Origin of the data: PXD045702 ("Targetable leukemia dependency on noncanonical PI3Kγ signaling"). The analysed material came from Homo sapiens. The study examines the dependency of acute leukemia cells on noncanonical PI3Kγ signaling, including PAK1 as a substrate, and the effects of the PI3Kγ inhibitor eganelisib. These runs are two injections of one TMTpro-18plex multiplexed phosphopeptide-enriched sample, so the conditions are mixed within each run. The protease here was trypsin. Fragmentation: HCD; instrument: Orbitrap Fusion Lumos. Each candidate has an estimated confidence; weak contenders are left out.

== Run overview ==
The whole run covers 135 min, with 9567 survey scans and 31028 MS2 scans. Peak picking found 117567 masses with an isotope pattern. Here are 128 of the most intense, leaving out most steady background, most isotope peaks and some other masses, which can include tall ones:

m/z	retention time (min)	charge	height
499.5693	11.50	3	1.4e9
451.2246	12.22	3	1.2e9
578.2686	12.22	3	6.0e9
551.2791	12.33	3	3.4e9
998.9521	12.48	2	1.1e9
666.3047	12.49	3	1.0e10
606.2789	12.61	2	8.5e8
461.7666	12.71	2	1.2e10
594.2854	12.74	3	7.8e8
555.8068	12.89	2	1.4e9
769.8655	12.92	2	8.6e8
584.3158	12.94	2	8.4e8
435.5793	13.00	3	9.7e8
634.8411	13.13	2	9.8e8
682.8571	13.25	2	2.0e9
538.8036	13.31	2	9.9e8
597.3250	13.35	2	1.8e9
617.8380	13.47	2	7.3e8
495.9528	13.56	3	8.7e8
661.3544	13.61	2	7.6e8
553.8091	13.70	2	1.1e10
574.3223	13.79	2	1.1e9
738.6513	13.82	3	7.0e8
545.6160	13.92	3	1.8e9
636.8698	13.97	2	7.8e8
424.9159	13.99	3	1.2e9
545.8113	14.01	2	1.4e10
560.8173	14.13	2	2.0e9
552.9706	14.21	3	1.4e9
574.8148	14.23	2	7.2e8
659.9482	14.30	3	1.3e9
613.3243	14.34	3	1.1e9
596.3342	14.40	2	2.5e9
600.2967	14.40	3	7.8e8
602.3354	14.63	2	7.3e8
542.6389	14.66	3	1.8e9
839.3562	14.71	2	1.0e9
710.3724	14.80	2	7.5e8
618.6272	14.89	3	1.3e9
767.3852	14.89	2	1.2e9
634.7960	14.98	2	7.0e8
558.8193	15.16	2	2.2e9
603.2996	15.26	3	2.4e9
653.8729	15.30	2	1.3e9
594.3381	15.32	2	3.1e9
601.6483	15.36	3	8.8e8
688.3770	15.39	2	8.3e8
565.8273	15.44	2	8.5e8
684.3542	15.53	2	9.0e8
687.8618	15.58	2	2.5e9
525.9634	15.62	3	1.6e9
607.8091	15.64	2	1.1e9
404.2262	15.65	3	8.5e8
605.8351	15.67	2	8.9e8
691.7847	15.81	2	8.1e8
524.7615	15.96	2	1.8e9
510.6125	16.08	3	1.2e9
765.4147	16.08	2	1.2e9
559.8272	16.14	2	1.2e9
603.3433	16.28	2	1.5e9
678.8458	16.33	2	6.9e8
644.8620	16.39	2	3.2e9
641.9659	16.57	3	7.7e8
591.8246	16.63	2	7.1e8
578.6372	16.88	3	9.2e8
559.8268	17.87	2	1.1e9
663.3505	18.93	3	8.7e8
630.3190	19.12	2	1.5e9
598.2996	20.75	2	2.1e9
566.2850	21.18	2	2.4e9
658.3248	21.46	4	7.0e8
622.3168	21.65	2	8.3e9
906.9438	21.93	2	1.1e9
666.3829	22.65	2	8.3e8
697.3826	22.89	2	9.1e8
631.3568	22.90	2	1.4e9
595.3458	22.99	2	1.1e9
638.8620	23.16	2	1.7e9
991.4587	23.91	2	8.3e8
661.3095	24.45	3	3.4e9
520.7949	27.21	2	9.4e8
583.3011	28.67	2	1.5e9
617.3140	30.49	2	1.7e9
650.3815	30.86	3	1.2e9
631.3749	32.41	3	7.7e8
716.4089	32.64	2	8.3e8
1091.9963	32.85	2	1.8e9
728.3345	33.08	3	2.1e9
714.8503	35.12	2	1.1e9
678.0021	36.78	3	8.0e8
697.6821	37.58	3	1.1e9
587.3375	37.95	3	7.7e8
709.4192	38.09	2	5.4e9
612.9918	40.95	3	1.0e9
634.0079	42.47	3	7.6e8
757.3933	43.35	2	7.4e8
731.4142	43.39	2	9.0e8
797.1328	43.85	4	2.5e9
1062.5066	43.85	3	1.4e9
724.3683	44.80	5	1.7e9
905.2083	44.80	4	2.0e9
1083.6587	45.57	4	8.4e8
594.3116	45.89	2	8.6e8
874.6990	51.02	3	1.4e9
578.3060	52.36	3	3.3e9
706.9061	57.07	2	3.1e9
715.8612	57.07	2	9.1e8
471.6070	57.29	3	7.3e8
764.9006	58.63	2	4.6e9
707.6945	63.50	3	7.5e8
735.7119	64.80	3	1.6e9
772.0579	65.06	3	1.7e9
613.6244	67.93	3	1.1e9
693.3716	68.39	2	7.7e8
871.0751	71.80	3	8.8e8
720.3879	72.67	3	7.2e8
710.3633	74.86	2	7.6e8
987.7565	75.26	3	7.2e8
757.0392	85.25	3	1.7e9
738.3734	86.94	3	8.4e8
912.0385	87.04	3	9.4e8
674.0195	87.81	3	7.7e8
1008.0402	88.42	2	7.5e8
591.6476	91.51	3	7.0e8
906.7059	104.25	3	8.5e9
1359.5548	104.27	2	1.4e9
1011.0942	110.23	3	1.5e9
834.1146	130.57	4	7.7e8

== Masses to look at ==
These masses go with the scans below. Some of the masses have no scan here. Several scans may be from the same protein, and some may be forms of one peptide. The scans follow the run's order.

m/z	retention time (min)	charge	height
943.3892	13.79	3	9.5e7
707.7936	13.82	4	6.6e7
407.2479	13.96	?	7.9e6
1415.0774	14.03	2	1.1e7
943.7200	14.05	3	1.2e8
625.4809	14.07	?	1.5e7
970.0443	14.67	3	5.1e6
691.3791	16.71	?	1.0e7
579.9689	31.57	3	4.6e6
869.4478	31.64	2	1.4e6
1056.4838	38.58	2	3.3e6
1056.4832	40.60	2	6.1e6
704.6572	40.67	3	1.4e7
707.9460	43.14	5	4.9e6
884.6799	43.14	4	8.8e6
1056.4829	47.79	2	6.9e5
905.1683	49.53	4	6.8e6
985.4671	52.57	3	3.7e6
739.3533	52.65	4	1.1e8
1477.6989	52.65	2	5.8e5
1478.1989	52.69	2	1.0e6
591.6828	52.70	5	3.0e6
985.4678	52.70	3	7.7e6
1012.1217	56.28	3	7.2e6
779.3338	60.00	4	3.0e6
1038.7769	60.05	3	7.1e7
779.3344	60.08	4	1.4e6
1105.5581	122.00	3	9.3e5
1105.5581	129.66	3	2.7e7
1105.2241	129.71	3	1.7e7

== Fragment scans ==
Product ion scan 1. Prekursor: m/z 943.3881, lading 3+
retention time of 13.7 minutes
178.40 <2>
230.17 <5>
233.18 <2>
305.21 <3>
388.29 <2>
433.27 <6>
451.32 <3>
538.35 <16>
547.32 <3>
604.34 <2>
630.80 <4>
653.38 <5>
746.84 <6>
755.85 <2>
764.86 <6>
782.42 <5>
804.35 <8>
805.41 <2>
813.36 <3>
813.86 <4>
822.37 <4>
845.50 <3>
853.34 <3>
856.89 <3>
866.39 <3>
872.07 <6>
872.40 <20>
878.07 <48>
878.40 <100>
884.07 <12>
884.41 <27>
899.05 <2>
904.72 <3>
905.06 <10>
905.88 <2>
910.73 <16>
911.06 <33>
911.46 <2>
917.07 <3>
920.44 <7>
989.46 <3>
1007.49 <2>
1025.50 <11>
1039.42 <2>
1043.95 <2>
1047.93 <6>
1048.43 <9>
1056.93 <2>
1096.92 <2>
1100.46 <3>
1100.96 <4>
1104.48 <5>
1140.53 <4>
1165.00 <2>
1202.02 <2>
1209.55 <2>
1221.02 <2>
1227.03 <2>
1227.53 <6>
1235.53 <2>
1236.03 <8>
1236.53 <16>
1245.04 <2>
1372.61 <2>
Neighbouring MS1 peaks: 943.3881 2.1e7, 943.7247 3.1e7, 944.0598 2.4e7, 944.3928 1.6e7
Explained peaks:
* 305.21 = tag ion
* 433.27 = b1
* 451.32 = y1
* 538.35 = y2
* 547.32 = b2
* 604.34 = b3
* 630.80 = b9-H3PO4++
* 653.38 = y3
* 764.86 = y10-H3PO4++
* 782.42 = y4
* 805.41 = b5
* 813.86 = y10++
* 822.37 = y11-H3PO4++
* 853.34 = b12-H3PO4++
* 905.88 = y12-H3PO4++
* 910.73 = precursor-H3PO4+++
* 911.06 = precursor-H3PO4+++ isotope
* 911.46 = y5
* 920.44 = b6
* 989.46 = b7-H3PO4
* 1007.49 = y6-H2O
* 1025.50 = y6
* 1096.92 = b16-H3PO4++
* 1104.48 = b8-H3PO4
* 1140.53 = y7
* 1209.55 = y8-H3PO4
* 1372.61 = y9-H3PO4
Sequence: (+304.21)-QNGSNDS(+79.97)DRYS(+79.97)DNEEDSK(+304.21) (prob. 0.99)
Source protein: Lamina-associated polypeptide 2, isoforms beta/gamma (TMPO, P42167)

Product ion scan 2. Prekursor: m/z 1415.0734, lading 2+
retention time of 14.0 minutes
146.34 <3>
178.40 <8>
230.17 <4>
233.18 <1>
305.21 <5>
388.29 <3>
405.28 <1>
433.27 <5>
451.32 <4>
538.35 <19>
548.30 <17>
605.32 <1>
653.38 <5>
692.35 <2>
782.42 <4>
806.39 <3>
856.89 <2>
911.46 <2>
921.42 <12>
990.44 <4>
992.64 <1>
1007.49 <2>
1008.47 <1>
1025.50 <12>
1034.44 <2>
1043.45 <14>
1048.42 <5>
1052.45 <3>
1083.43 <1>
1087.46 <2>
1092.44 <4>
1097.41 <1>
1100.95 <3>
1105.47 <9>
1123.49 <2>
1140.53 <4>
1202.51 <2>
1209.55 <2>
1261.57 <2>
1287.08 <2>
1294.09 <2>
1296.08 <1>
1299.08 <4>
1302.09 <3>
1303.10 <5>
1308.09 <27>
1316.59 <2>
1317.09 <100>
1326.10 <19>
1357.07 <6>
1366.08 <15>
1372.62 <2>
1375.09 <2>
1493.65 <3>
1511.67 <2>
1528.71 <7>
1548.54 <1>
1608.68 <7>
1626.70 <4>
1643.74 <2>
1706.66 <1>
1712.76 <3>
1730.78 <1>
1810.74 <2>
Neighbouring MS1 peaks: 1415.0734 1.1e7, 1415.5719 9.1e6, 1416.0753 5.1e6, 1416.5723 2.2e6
Relative to scan 1, this peptide measures about 0.99 Da heavier. Shared peaks include that scan's b1, y1, y2, y3, y4, y5, y6 and y7. Shifted by that mass: that scan's b2 to 548.30, b3 to 605.32.
Explained peaks:
* 305.21 = tag ion
* 405.28 = a1
* 433.27 = b1
* 451.32 = y1
* 538.35 = y2
* 548.30 = b2
* 605.32 = b3
* 653.38 = y3
* 782.42 = y4
* 911.46 = y5
* 990.44 = b7-H3PO4
* 1007.49 = y6-H2O
* 1008.47 = y6-NH3
* 1025.50 = y6
* 1092.44 = y16-H3PO4++
* 1097.41 = b16-H3PO4++
* 1105.47 = b8-H3PO4
* 1140.53 = y7
* 1209.55 = y8-H2O
* 1261.57 = b9-H3PO4
* 1366.08 = precursor-H3PO4++
* 1608.68 = y10-H2O
* 1626.70 = y10
* 1706.66 = b12-H3PO4
* 1810.74 = y12-H2O
Sequence: (+304.21)-QN(+0.98)GS(+79.97)NDSDRY(+79.97)SDNEEDSK(+304.21) (prob. 0.90)
Source protein: Lamina-associated polypeptide 2, isoforms beta/gamma (TMPO, P42167)

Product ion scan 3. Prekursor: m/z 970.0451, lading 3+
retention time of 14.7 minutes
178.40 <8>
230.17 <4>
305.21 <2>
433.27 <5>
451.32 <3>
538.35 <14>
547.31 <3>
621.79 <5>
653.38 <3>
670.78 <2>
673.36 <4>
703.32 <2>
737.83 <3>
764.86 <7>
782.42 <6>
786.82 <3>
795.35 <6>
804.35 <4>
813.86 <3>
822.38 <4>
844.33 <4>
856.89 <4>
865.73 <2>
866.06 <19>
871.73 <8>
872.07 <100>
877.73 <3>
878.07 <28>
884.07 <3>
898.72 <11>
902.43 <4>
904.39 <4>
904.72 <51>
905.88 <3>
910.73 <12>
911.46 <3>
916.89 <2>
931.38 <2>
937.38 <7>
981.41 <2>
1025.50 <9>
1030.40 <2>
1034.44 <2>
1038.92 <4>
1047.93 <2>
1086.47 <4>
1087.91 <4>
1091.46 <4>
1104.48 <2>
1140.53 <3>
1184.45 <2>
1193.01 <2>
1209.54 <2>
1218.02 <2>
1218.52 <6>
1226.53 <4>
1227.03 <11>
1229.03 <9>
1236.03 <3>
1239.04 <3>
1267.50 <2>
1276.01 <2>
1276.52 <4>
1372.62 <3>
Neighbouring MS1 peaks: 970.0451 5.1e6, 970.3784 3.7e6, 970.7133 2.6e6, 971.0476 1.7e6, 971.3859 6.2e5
Relative to scan 1, the neutral mass is about 79.97 Da heavier. Recurring here: that scan's y1, y2, y3, y4, y5, y6, y7 and y10++.
Explained peaks:
* 305.21 = tag ion
* 433.27 = b1
* 451.32 = y1
* 538.35 = y2
* 547.31 = b2
* 653.38 = y3
* 670.78 = b9-H3PO4++
* 673.36 = b4-H3PO4
* 764.86 = y10-H3PO4++
* 782.42 = y4
* 813.86 = y10++
* 822.38 = y11-H3PO4++
* 902.43 = b6-H3PO4
* 905.88 = y12-H3PO4++
* 911.46 = y5
* 937.38 = precursor-H3PO4+++
* 1025.50 = y6
* 1140.53 = y7
* 1184.45 = b8-H3PO4
* 1372.62 = y9-H3PO4
Sequence: (+304.21)-QNGS(+79.97)NDS(+79.97)DRYS(+79.97)DNEEDSK(+304.21) (prob. 0.95)
Source protein: Lamina-associated polypeptide 2, isoforms beta/gamma (TMPO, P42167)

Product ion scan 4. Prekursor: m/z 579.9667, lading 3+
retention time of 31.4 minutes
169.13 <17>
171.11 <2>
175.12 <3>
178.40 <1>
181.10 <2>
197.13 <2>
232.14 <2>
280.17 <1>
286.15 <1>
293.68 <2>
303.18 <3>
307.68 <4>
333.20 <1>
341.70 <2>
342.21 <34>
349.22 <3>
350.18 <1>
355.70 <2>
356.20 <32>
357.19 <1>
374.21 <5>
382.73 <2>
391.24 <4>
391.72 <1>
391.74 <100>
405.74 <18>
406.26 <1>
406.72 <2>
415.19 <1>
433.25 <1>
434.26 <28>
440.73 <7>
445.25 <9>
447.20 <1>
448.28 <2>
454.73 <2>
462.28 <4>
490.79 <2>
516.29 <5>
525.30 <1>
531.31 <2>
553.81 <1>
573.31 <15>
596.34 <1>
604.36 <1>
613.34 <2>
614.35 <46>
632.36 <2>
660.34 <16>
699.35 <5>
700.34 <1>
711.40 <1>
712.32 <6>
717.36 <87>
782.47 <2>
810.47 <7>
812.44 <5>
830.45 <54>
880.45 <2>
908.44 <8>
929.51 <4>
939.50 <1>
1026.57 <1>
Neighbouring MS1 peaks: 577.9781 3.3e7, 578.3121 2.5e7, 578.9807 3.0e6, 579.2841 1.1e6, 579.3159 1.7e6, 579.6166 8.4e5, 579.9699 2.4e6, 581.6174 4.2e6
Explained peaks:
* 169.13 = internal PV-CO
* 171.11 = internal LG
* 175.12 = y1
* 197.13 = internal PV
* 232.14 = y2
* 286.15 = y3-NH3
* 303.18 = y3
* 350.18 = y9-H2O++
* 356.20 = y4-H2O
* 357.19 = y4-NH3
* 374.21 = y4
* 406.26 = a1
* 406.72 = y10-H2O++
* 434.26 = b1
* 445.25 = y5
* 516.29 = y6
* 531.31 = b2
* 573.31 = y7
* 614.35 = b3-H3PO4
* 660.34 = y8
* 699.35 = y9-H2O
* 700.34 = y9-NH3
* 711.40 = b4-H3PO4
* 712.32 = b3
* 717.36 = y9
* 810.47 = b5-H3PO4
* 812.44 = y10-H2O
* 830.45 = y10
* 880.45 = a5
* 908.44 = b5
* 929.51 = y11
* 1026.57 = y12
Sequence: (+304.21)-EPT(+79.97)PVLGSGAAAAGR (prob. 0.99)
Source protein: Lamina-associated polypeptide 2, isoforms beta/gamma (TMPO, P42167)

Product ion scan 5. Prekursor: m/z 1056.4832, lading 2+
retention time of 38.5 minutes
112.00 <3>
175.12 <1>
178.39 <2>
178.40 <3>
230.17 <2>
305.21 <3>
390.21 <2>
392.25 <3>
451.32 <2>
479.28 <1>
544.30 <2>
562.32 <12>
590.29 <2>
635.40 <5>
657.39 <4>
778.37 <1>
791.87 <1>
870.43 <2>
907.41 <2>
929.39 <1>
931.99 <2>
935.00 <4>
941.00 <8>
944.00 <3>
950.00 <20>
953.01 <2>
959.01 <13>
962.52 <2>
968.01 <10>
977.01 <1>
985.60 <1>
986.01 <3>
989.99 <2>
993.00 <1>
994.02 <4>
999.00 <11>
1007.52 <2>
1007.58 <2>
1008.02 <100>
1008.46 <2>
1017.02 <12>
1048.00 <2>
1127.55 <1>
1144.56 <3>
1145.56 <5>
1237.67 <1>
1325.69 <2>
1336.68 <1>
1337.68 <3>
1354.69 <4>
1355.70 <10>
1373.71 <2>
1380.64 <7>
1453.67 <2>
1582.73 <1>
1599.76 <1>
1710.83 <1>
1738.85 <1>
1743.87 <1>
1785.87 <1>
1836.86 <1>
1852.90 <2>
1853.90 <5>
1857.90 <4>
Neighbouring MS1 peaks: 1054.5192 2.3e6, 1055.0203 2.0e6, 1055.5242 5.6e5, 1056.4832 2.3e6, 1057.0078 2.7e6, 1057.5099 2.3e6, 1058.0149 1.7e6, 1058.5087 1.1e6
Explained peaks:
* 175.12 = y1
* 305.21 = tag ion
* 390.21 = y3
* 392.25 = b1
* 479.28 = b2
* 562.32 = b3-H3PO4
* 590.29 = y5
* 870.43 = b5
* 1144.56 = y11-H3PO4
* 1354.69 = y13-H3PO4
Sequence: (+304.21)-SST(+79.97)PLPTIS(+79.97)SSAENTR (prob. 0.30); (+304.21)-SST(+79.97)PLPTISS(+79.97)SAENTR (prob. 0.30); (+304.21)-SST(+79.97)PLPTISSS(+79.97)AENTR (prob. 0.15); (+304.21)-SST(+79.97)PLPT(+79.97)ISSSAENTR (prob. 0.15)
Source protein: Lamina-associated polypeptide 2, isoforms beta/gamma (TMPO, P42167)

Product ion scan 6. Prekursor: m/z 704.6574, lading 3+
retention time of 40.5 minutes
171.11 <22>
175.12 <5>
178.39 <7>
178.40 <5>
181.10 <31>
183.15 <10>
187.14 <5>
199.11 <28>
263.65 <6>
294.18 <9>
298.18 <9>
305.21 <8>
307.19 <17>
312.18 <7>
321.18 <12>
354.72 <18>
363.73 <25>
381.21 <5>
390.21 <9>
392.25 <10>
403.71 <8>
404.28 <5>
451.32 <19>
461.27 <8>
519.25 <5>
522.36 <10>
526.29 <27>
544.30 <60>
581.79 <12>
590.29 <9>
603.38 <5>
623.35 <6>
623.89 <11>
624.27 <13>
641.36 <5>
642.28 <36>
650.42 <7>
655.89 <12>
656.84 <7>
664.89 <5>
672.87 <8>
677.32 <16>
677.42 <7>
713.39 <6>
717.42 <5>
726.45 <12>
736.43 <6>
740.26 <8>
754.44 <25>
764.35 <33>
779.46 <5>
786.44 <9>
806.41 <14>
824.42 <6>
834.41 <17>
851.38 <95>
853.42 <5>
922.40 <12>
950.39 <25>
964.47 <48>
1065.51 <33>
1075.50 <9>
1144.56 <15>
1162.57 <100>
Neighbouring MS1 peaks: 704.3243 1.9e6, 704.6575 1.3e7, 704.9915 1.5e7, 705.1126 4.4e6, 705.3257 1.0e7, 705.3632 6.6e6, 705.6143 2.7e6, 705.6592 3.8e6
Explained peaks:
* 171.11 = internal PT-CO
* 175.12 = y1
* 181.10 = internal PT-H2O
* 199.11 = internal PT
* 305.21 = tag ion
* 390.21 = y3
* 392.25 = b1
* 461.27 = b2-H3PO4
* 519.25 = y4
* 581.79 = y11++
* 590.29 = y5
* 642.28 = b3-H3PO4
* 677.32 = y6
* 740.26 = b3
* 764.35 = y7
* 851.38 = y8
* 922.40 = a5
* 950.39 = b5
* 964.47 = y9
* 1065.51 = y10
* 1144.56 = y11-H2O
* 1162.57 = y11
Sequence: (+304.21)-SS(+79.97)T(+79.97)PLPTISSSAENTR (prob. 0.95)
Source protein: Lamina-associated polypeptide 2, isoforms beta/gamma (TMPO, P42167)

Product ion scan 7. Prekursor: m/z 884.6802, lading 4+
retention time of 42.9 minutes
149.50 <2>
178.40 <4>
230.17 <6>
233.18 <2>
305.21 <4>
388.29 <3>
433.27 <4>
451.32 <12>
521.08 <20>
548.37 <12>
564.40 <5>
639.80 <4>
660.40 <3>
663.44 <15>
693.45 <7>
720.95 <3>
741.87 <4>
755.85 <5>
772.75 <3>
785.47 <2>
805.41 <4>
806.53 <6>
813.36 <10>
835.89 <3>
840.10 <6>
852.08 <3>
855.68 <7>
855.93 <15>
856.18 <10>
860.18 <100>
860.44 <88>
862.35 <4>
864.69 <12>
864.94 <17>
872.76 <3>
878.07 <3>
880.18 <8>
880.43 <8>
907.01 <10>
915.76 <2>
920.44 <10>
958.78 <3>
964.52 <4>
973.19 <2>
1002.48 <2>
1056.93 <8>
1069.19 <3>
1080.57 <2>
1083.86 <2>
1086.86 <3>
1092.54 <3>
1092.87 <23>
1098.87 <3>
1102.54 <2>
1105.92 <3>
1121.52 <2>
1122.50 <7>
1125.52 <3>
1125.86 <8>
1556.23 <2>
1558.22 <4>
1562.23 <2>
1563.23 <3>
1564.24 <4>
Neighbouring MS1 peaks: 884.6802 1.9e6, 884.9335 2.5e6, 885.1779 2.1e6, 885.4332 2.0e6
Compared with scan 1, the neutral mass is about 707.55 Da heavier. Shared peaks include scan 1's b1, b5, b6 and y1.
Explained peaks:
* 305.21 = tag ion
* 433.27 = b1
* 451.32 = y1
* 564.40 = y2
* 639.80 = b9++
* 663.44 = y6++
* 693.45 = y3
* 720.95 = y7++
* 755.85 = b11-H3PO4++
* 785.47 = y8++
* 805.41 = b5
* 806.53 = y4
* 813.36 = b12-H3PO4++
* 860.18 = precursor-H3PO4++++
* 860.44 = precursor-H3PO4++++ isotope
* 862.35 = b12++
* 872.76 = y16+++
* 880.18 = precursor-H2O++++
* 880.43 = precursor-NH3++++
* 907.01 = y10++
* 920.44 = b6
* 964.52 = y11++
* 1056.93 = b16-H3PO4++
* 1080.57 = y13-H3PO4++
* 1105.92 = b16++
* 1122.50 = b8
Sequence: (+304.21)-QNGSNDSDRYS(+79.97)DNEEDSK(+304.21)IELK(+304.21) (prob. 0.99)
Source protein: Lamina-associated polypeptide 2, isoforms beta/gamma (TMPO, P42167)

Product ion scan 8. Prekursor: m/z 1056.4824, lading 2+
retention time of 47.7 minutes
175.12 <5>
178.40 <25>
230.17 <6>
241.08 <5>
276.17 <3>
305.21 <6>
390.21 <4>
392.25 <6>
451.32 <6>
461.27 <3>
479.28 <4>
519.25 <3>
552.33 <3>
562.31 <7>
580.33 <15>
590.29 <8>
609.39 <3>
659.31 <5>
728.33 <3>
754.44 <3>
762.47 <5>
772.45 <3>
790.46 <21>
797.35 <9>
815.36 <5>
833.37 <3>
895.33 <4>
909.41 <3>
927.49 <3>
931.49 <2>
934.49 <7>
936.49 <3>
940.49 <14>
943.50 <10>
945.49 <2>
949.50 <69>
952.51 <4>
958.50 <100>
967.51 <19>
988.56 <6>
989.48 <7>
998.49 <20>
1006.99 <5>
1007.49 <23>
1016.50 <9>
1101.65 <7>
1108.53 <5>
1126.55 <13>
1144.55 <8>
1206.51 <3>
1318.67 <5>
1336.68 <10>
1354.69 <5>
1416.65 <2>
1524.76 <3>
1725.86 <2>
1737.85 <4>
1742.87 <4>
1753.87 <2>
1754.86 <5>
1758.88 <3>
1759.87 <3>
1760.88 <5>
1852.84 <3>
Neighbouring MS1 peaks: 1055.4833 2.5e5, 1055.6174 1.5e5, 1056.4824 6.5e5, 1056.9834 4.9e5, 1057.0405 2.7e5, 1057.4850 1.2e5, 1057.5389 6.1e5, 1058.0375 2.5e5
The same neutral mass as scan 6, in a different charge state, but 7 min later. A modification may sit on another residue here, which would move the fragments between the two sites. Shared peaks include that scan's b1, y1, y3, y4 and y5.
Explained peaks:
* 175.12 = y1
* 276.17 = y2
* 305.21 = tag ion
* 390.21 = y3
* 392.25 = b1
* 461.27 = b2-H2O
* 479.28 = b2
* 519.25 = y4
* 552.33 = a3
* 562.31 = b3-H2O
* 580.33 = b3
* 590.29 = y5
* 659.31 = y6-H3PO4
* 762.47 = a5
* 772.45 = b5-H2O
* 790.46 = b5
* 988.56 = b7
* 1007.49 = precursor-H3PO4++
* 1101.65 = b8
Sequence: (+304.21)-SSTPLPTISS(+79.97)S(+79.97)AENTR (prob. 0.60); (+304.21)-SSTPLPTIS(+79.97)SS(+79.97)AENTR (prob. 0.35)
Source protein: Lamina-associated polypeptide 2, isoforms beta/gamma (TMPO, P42167)

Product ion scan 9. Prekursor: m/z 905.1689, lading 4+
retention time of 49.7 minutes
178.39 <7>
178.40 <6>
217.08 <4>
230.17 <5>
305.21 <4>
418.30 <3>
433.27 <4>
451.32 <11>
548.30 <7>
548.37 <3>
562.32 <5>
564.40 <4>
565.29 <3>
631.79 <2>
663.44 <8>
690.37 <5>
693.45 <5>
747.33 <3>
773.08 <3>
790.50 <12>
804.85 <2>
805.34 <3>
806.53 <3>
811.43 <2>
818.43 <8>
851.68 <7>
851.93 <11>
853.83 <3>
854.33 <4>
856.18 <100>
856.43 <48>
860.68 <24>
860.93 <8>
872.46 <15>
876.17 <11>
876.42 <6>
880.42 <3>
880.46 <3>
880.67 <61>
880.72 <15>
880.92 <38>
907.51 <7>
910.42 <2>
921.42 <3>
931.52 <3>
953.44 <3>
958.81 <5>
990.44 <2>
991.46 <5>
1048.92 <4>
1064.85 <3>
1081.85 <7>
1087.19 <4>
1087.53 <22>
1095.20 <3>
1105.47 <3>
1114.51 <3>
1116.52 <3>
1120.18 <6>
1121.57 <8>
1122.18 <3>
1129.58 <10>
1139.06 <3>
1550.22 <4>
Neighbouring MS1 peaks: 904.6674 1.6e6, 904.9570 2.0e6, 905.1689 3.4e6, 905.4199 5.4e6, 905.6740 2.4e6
Explained peaks:
* 305.21 = tag ion
* 433.27 = b1
* 451.32 = y1
* 548.30 = b2
* 564.40 = y2
* 663.44 = y6++
* 693.45 = y3
* 806.53 = y4
* 853.83 = b12-H3PO4++
* 854.33 = b12-H3PO4++ isotope
* 880.42 = precursor-H3PO4++++
* 880.67 = precursor-H3PO4++++ isotope
* 880.92 = precursor-H3PO4++++ 2nd isotope
* 921.42 = b6
* 990.44 = b7-H3PO4
* 1105.47 = b8-H3PO4
Sequence: (+304.21)-QN(+0.98)GSNDS(+79.97)DRYS(+79.97)DNEEDSK(+304.21)IELK(+304.21) at M+1 (prob. 0.80)
Source protein: Lamina-associated polypeptide 2, isoforms beta/gamma (TMPO, P42167), if the peptide is right

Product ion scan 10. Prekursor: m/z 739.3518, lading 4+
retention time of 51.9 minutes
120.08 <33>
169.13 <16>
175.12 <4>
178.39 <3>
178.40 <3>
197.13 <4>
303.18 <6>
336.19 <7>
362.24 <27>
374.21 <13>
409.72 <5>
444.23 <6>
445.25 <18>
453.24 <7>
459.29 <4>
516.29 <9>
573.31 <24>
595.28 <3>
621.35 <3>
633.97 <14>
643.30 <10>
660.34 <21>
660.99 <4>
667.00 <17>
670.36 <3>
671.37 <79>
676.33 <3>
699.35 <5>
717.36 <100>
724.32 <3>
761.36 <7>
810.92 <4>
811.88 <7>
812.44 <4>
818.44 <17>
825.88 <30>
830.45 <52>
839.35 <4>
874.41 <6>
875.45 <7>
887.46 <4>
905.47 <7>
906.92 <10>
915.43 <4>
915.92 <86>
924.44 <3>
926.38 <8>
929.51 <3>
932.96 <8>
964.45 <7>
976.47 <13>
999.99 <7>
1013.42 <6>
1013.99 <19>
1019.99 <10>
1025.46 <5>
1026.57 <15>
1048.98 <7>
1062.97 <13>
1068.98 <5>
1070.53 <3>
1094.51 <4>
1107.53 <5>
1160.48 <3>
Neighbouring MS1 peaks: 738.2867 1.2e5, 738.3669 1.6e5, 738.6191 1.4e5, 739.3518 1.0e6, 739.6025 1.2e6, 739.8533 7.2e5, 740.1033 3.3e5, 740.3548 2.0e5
Relative to scan 4, this peptide measures about 1216.50 Da heavier. The peaks in common include scan 4's y5, y6, y7, y8, y9, y10, y11 and y12.
Explained peaks:
* 120.08 = immonium F
* 169.13 = internal PV-CO
* 175.12 = y1
* 197.13 = internal PV
* 303.18 = y3
* 362.24 = b1
* 374.21 = y4
* 445.25 = y5
* 459.29 = b2
* 516.29 = y6
* 573.31 = y7
* 595.28 = y13-H2O++
* 660.34 = y8
* 671.37 = b4
* 699.35 = y9-H2O
* 717.36 = y9
* 761.36 = b11++
* 810.92 = y17-H3PO4++
* 812.44 = y10-H2O
* 818.44 = b5
* 825.88 = b12++
* 830.45 = y10
* 874.41 = b13++
* 875.45 = y18-H3PO4++
* 887.46 = b6-H2O
* 905.47 = b6
* 915.43 = y18-H2O++
* 915.92 = b14-H3PO4++
* 924.44 = y18++
* 929.51 = y11
* 932.96 = y19-H3PO4++
* 964.45 = b15-H3PO4++
* 976.47 = y20-H3PO4++
* 1013.99 = b16-H3PO4++
* 1019.99 = y21-H3PO4++
* 1025.46 = y20++
* 1026.57 = y12
* 1062.97 = b16++
* 1068.98 = y21++
* 1070.53 = b17-H3PO4++
* 1107.53 = b8
Sequence: (+304.21)-GPPDFSSDEEREPT(+79.97)PVLGSGAAAAGR (prob. 0.99)
Source protein: Lamina-associated polypeptide 2, isoforms beta/gamma (TMPO, P42167)

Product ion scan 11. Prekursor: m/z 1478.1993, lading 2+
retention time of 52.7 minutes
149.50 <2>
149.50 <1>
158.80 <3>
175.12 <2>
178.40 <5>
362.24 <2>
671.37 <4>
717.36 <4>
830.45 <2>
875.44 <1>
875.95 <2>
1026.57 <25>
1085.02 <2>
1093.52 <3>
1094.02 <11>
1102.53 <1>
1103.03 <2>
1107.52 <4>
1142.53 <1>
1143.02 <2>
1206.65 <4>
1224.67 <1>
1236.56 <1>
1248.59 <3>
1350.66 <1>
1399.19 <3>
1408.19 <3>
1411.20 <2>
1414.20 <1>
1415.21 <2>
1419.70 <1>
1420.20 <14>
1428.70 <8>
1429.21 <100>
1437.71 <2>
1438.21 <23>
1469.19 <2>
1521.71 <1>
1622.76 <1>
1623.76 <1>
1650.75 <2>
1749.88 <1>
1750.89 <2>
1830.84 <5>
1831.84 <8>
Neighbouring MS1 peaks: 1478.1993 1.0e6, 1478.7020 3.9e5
Explained peaks:
* 175.12 = y1
* 362.24 = b1
* 671.37 = b4
* 717.36 = y9
* 830.45 = y10
* 875.44 = y18-H3PO4++
* 875.95 = y18-H3PO4++ isotope
* 1026.57 = y12
* 1093.52 = y22-H3PO4++
* 1094.02 = y22-H3PO4++ isotope
* 1107.52 = b8
* 1206.65 = y14-H3PO4
* 1236.56 = b9
* 1428.70 = precursor-H3PO4++
* 1429.21 = precursor-H3PO4++ isotope
* 1521.71 = b11
* 1622.76 = a12
* 1623.76 = a12 isotope
* 1650.75 = b12
* 1749.88 = y18-H3PO4
* 1750.89 = y18-H3PO4 isotope
* 1830.84 = b14-H3PO4
* 1831.84 = b14-H3PO4 isotope
Sequence: (+304.21)-GPPDFSSDEEREPT(+79.97)PVLGSGAAAAGR at M+1 (prob. 0.90)
Source protein: Lamina-associated polypeptide 2, isoforms beta/gamma (TMPO, P42167)

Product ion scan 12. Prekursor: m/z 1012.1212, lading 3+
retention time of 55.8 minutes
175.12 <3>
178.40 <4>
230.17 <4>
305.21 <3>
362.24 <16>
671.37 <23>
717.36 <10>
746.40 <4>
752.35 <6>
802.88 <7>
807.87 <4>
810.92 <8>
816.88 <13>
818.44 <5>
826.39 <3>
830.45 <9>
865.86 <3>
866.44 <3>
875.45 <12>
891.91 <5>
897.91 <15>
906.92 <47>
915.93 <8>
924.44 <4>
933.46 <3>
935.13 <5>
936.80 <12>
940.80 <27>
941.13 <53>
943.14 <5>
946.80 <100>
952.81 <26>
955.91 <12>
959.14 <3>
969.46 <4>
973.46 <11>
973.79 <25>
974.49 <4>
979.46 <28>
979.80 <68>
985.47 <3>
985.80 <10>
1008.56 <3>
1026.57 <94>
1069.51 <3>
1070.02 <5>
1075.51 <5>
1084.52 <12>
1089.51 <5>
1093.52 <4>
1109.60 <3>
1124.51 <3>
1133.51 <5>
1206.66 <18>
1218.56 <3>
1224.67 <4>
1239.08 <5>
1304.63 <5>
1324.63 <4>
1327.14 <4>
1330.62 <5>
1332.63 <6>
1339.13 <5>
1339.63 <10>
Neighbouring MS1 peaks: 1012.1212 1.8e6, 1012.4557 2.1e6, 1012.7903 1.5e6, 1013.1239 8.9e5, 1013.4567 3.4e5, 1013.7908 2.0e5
Against scan 10, this peptide measures about 79.96 Da heavier. Recurring here: that scan's b1, b4, b5, y1, y9, y10, y12 and y18++. Moved by the same mass, divided by the ion's charge: that scan's b12++ to 865.86.
Explained peaks:
* 175.12 = y1
* 305.21 = tag ion
* 362.24 = b1
* 671.37 = b4
* 717.36 = y9
* 746.40 = y16-H3PO4++
* 752.35 = b11-H3PO4++
* 810.92 = y17-H3PO4++
* 816.88 = b12-H3PO4++
* 818.44 = b5
* 830.45 = y10
* 865.86 = b12++
* 875.45 = y18-H3PO4++
* 915.93 = y18-NH3++
* 924.44 = y18++
* 955.91 = b14-H3PO4++
* 974.49 = b7-H3PO4
* 979.46 = precursor-H3PO4+++
* 979.80 = precursor-H3PO4+++ isotope
* 1008.56 = y12-H2O
* 1026.57 = y12
* 1089.51 = b8-H3PO4
* 1109.60 = y13-H3PO4
* 1133.51 = y22-H3PO4++
* 1206.66 = y14-H3PO4
* 1218.56 = b9-H3PO4
* 1304.63 = y14
Sequence: (+304.21)-GPPDFS(+79.97)SDEEREPT(+79.97)PVLGSGAAAAGR (prob. 0.60); (+304.21)-GPPDFSS(+79.97)DEEREPT(+79.97)PVLGSGAAAAGR (prob. 0.40)
Source protein: Lamina-associated polypeptide 2, isoforms beta/gamma (TMPO, P42167)

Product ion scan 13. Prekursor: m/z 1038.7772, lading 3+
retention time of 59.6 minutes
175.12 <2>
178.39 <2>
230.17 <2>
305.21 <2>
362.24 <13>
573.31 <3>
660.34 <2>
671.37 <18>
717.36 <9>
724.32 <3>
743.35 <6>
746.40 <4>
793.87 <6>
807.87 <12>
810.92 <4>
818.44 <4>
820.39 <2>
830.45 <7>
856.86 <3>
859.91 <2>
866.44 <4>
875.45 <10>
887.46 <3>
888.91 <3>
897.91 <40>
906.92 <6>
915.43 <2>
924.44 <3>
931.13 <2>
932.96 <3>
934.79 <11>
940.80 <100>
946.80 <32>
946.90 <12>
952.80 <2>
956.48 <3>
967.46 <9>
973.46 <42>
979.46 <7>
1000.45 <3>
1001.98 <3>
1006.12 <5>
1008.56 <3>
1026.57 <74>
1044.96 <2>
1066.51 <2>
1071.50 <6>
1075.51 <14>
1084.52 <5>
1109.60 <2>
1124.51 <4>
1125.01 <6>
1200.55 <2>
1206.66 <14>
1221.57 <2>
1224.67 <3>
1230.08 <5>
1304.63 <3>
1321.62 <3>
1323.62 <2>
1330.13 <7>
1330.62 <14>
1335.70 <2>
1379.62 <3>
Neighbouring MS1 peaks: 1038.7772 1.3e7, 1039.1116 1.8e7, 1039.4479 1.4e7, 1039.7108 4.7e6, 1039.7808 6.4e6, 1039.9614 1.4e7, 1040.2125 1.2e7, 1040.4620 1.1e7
Relative to scan 10, this peptide measures about 159.93 Da heavier. Shared peaks include that scan's b5, y1, y7, y8, y9, y10, y12 and y18++.
Explained peaks:
* 175.12 = y1
* 305.21 = tag ion
* 362.24 = b1
* 573.31 = y7
* 660.34 = y8
* 671.37 = b4
* 717.36 = y9
* 746.40 = y16-H3PO4++
* 810.92 = y17-H3PO4++
* 818.44 = b5
* 830.45 = y10
* 856.86 = b12-H3PO4++
* 859.91 = y17++
* 875.45 = y18-H3PO4++
* 887.46 = b6-H3PO4
* 915.43 = y18-H2O++
* 924.44 = y18++
* 932.96 = y19-H3PO4++
* 1006.12 = precursor-H3PO4+++
* 1008.56 = y12-H2O
* 1026.57 = y12
* 1109.60 = y13-H3PO4
* 1206.66 = y14-H3PO4
* 1304.63 = y14
* 1335.70 = y15-H3PO4
Sequence: (+304.21)-GPPDFS(+79.97)S(+79.97)DEEREPT(+79.97)PVLGSGAAAAGR (prob. 0.99)
Source protein: Lamina-associated polypeptide 2, isoforms beta/gamma (TMPO, P42167)

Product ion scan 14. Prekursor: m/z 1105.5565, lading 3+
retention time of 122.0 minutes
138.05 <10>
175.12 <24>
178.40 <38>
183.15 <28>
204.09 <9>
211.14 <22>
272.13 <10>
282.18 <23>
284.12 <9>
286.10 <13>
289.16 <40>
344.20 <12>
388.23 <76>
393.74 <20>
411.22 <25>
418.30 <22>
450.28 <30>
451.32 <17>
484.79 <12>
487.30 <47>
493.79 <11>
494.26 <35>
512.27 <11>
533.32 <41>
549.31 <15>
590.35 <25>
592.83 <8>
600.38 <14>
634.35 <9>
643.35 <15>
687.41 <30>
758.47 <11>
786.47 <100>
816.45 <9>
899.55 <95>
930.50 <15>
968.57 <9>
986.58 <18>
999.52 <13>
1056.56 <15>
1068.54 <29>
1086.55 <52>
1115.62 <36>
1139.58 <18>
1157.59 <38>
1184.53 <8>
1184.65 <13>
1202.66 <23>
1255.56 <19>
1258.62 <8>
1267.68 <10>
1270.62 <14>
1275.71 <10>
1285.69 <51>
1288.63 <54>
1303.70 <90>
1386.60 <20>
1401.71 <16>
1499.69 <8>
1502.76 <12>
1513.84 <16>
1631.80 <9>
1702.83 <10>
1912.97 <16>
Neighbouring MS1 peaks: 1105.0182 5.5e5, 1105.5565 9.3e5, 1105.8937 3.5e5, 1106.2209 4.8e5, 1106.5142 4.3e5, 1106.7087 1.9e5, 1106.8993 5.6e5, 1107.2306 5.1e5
Explained peaks:
* 175.12 = y1
* 183.15 = internal PI-CO
* 211.14 = internal PI
* 272.13 = y2-NH3
* 282.18 = internal PIA
* 289.16 = y2
* 388.23 = y3
* 411.22 = internal PIAE
* 418.30 = b1
* 487.30 = y4
* 512.27 = internal PIAET
* 533.32 = b2
* 590.35 = b3
* 600.38 = y5
* 758.47 = a5
* 786.47 = b5
* 816.45 = y7
* 899.55 = b6
* 930.50 = y8
* 968.57 = b7-H2O
* 986.58 = b7
* 999.52 = y9-H3PO4
* 1086.55 = y10-H3PO4
* 1115.62 = b8
* 1157.59 = y11-H3PO4
* 1184.53 = y10
* 1184.65 = b9-H2O
* 1202.66 = b9
* 1255.56 = y11
* 1275.71 = a10
* 1285.69 = b10-H2O
* 1288.63 = y12-H3PO4
* 1303.70 = b10
* 1386.60 = y12
* 1401.71 = y13-H3PO4
* 1499.69 = y13
* 1502.76 = y14-H3PO4
* 1513.84 = b12
* 1631.80 = y15-H3PO4
* 1702.83 = y16-H3PO4
* 1912.97 = y18-H3PO4
Sequence: (+304.21)-IDGPVISESTPIAETIMASS(+79.97)NESLVVNR at M+1 (prob. 0.95)
Source protein: Lamina-associated polypeptide 2, isoforms beta/gamma (TMPO, P42167)

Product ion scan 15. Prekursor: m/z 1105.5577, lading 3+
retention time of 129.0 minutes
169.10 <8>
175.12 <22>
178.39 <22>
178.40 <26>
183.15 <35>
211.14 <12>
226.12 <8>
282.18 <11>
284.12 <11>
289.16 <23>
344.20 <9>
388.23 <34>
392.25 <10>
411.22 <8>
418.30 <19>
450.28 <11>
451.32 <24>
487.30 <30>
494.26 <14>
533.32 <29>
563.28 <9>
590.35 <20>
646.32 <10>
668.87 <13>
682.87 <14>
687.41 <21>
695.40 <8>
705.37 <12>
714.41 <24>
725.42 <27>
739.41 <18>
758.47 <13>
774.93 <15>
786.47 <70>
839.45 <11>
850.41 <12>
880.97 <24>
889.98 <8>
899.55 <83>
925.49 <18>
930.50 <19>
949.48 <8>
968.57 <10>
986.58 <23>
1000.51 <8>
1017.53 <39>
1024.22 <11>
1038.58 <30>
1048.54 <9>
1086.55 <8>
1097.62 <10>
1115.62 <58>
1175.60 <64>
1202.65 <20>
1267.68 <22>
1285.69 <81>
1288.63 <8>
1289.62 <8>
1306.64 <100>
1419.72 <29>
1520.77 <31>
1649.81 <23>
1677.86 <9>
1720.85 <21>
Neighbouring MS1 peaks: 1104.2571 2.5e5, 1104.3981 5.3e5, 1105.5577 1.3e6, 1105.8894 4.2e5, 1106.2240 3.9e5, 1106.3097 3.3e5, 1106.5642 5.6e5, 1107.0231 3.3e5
Explained peaks:
* 175.12 = y1
* 183.15 = internal PI-CO
* 211.14 = internal PI
* 282.18 = internal PIA
* 289.16 = y2
* 388.23 = y3
* 411.22 = internal PIAE
* 418.30 = b1
* 487.30 = y4
* 533.32 = b2
* 590.35 = b3
* 758.47 = a5
* 786.47 = b5
* 899.55 = b6
* 930.50 = y8
* 968.57 = b7-H2O
* 986.58 = b7
* 1000.51 = y9-NH3
* 1017.53 = y9
* 1086.55 = y10-H2O
* 1097.62 = b8-H2O
* 1115.62 = b8
* 1175.60 = y11
* 1202.65 = b9
* 1285.69 = b10-H3PO4
* 1288.63 = y12-H2O
* 1289.62 = y12-NH3
* 1306.64 = y12
* 1419.72 = y13
* 1520.77 = y14
* 1649.81 = y15
* 1720.85 = y16
Sequence: (+304.21)-IDGPVISEST(+79.97)PIAETIMASSNESLVVNR at M+1 (prob. 0.95)
Source protein: Lamina-associated polypeptide 2, isoforms beta/gamma (TMPO, P42167)

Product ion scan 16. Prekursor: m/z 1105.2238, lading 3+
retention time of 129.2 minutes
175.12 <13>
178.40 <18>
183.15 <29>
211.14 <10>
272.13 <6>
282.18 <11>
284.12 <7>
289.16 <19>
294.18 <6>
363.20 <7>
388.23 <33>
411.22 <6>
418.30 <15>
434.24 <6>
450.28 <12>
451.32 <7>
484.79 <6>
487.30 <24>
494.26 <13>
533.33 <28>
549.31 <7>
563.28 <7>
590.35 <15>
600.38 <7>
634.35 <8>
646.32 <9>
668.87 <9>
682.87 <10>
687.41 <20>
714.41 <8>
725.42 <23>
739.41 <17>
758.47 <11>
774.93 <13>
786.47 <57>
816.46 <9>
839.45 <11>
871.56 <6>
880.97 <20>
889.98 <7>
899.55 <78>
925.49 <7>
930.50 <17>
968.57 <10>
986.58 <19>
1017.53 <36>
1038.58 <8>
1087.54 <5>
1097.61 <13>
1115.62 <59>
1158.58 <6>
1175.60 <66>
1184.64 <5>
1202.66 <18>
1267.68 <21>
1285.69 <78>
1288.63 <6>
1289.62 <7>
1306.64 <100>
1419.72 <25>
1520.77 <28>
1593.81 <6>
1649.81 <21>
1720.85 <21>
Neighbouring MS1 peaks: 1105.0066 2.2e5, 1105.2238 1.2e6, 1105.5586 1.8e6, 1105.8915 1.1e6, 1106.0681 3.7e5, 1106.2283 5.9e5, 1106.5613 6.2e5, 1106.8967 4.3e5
Explained peaks:
* 175.12 = y1
* 183.15 = internal PI-CO
* 211.14 = internal PI
* 272.13 = y2-NH3
* 282.18 = internal PIA
* 289.16 = y2
* 388.23 = y3
* 411.22 = internal PIAE
* 418.30 = b1
* 487.30 = y4
* 533.33 = b2
* 590.35 = b3
* 600.38 = y5
* 758.47 = a5
* 786.47 = b5
* 816.46 = y7
* 871.56 = a6
* 899.55 = b6
* 930.50 = y8
* 968.57 = b7-H2O
* 986.58 = b7
* 1017.53 = y9
* 1087.54 = y10-NH3
* 1097.61 = b8-H2O
* 1115.62 = b8
* 1158.58 = y11-NH3
* 1175.60 = y11
* 1184.64 = b9-H2O
* 1202.66 = b9
* 1285.69 = b10-H3PO4
* 1288.63 = y12-H2O
* 1289.62 = y12-NH3
* 1306.64 = y12
* 1419.72 = y13
* 1520.77 = y14
* 1593.81 = b12
* 1649.81 = y15
* 1720.85 = y16
Sequence: (+304.21)-IDGPVISEST(+79.97)PIAETIMASSNESLVVNR (prob. 0.95)
Source protein: Lamina-associated polypeptide 2, isoforms beta/gamma (TMPO, P42167)

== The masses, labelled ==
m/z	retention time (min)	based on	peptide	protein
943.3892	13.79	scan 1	(+304.21)-QNGSNDS(+79.97)DRYS(+79.97)DNEEDSK(+304.21)	TMPO
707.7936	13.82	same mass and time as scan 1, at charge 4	(+304.21)-QNGSNDS(+79.97)DRYS(+79.97)DNEEDSK(+304.21)	TMPO
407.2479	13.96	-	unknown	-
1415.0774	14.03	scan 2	(+304.21)-QN(+0.98)GS(+79.97)NDSDRY(+79.97)SDNEEDSK(+304.21)	TMPO
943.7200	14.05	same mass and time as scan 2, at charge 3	(+304.21)-QN(+0.98)GS(+79.97)NDSDRY(+79.97)SDNEEDSK(+304.21)	TMPO
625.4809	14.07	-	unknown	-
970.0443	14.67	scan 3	(+304.21)-QNGS(+79.97)NDS(+79.97)DRYS(+79.97)DNEEDSK(+304.21)	TMPO
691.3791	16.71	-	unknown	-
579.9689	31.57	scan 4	(+304.21)-EPT(+79.97)PVLGSGAAAAGR	TMPO
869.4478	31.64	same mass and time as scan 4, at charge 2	(+304.21)-EPT(+79.97)PVLGSGAAAAGR	TMPO
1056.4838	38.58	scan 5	(+304.21)-SST(+79.97)PLPTIS(+79.97)SSAENTR (site uncertain)	TMPO
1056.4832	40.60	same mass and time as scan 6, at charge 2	(+304.21)-SS(+79.97)T(+79.97)PLPTISSSAENTR	TMPO
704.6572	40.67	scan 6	(+304.21)-SS(+79.97)T(+79.97)PLPTISSSAENTR	TMPO
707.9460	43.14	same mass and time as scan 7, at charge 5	(+304.21)-QNGSNDSDRYS(+79.97)DNEEDSK(+304.21)IELK(+304.21)	TMPO
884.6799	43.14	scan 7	(+304.21)-QNGSNDSDRYS(+79.97)DNEEDSK(+304.21)IELK(+304.21)	TMPO
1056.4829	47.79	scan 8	(+304.21)-SSTPLPTISS(+79.97)S(+79.97)AENTR (site uncertain)	TMPO
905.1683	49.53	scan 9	(+304.21)-QN(+0.98)GSNDS(+79.97)DRYS(+79.97)DNEEDSK(+304.21)IELK(+304.21) at M+1 (uncertain)	TMPO, if the peptide is right
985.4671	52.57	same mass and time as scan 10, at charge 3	(+304.21)-GPPDFSSDEEREPT(+79.97)PVLGSGAAAAGR	TMPO
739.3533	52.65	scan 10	(+304.21)-GPPDFSSDEEREPT(+79.97)PVLGSGAAAAGR	TMPO
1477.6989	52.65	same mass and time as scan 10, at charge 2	(+304.21)-GPPDFSSDEEREPT(+79.97)PVLGSGAAAAGR	TMPO
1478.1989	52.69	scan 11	(+304.21)-GPPDFSSDEEREPT(+79.97)PVLGSGAAAAGR at M+1	TMPO
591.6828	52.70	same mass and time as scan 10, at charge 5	(+304.21)-GPPDFSSDEEREPT(+79.97)PVLGSGAAAAGR	TMPO
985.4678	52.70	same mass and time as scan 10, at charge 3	(+304.21)-GPPDFSSDEEREPT(+79.97)PVLGSGAAAAGR	TMPO
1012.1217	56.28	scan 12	(+304.21)-GPPDFS(+79.97)SDEEREPT(+79.97)PVLGSGAAAAGR (site uncertain)	TMPO
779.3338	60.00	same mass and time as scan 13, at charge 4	(+304.21)-GPPDFS(+79.97)S(+79.97)DEEREPT(+79.97)PVLGSGAAAAGR	TMPO
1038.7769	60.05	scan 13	(+304.21)-GPPDFS(+79.97)S(+79.97)DEEREPT(+79.97)PVLGSGAAAAGR	TMPO
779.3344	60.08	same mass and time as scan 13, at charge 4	(+304.21)-GPPDFS(+79.97)S(+79.97)DEEREPT(+79.97)PVLGSGAAAAGR	TMPO
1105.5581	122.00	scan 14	(+304.21)-IDGPVISESTPIAETIMASS(+79.97)NESLVVNR at M+1	TMPO
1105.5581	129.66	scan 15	(+304.21)-IDGPVISEST(+79.97)PIAETIMASSNESLVVNR at M+1	TMPO
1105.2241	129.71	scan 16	(+304.21)-IDGPVISEST(+79.97)PIAETIMASSNESLVVNR	TMPO

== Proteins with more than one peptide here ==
- Scans 1, 2, 3, 4, 5, 6, 7, 8, 10, 11, 12, 13, 14, 15 and 16: 6 peptides of Lamina-associated polypeptide 2, isoforms beta/gamma (TMPO, P42167). These scans cover residues 61-86, 158-195 and 270-297 of its 454 residues. Scan 9 may belong here too.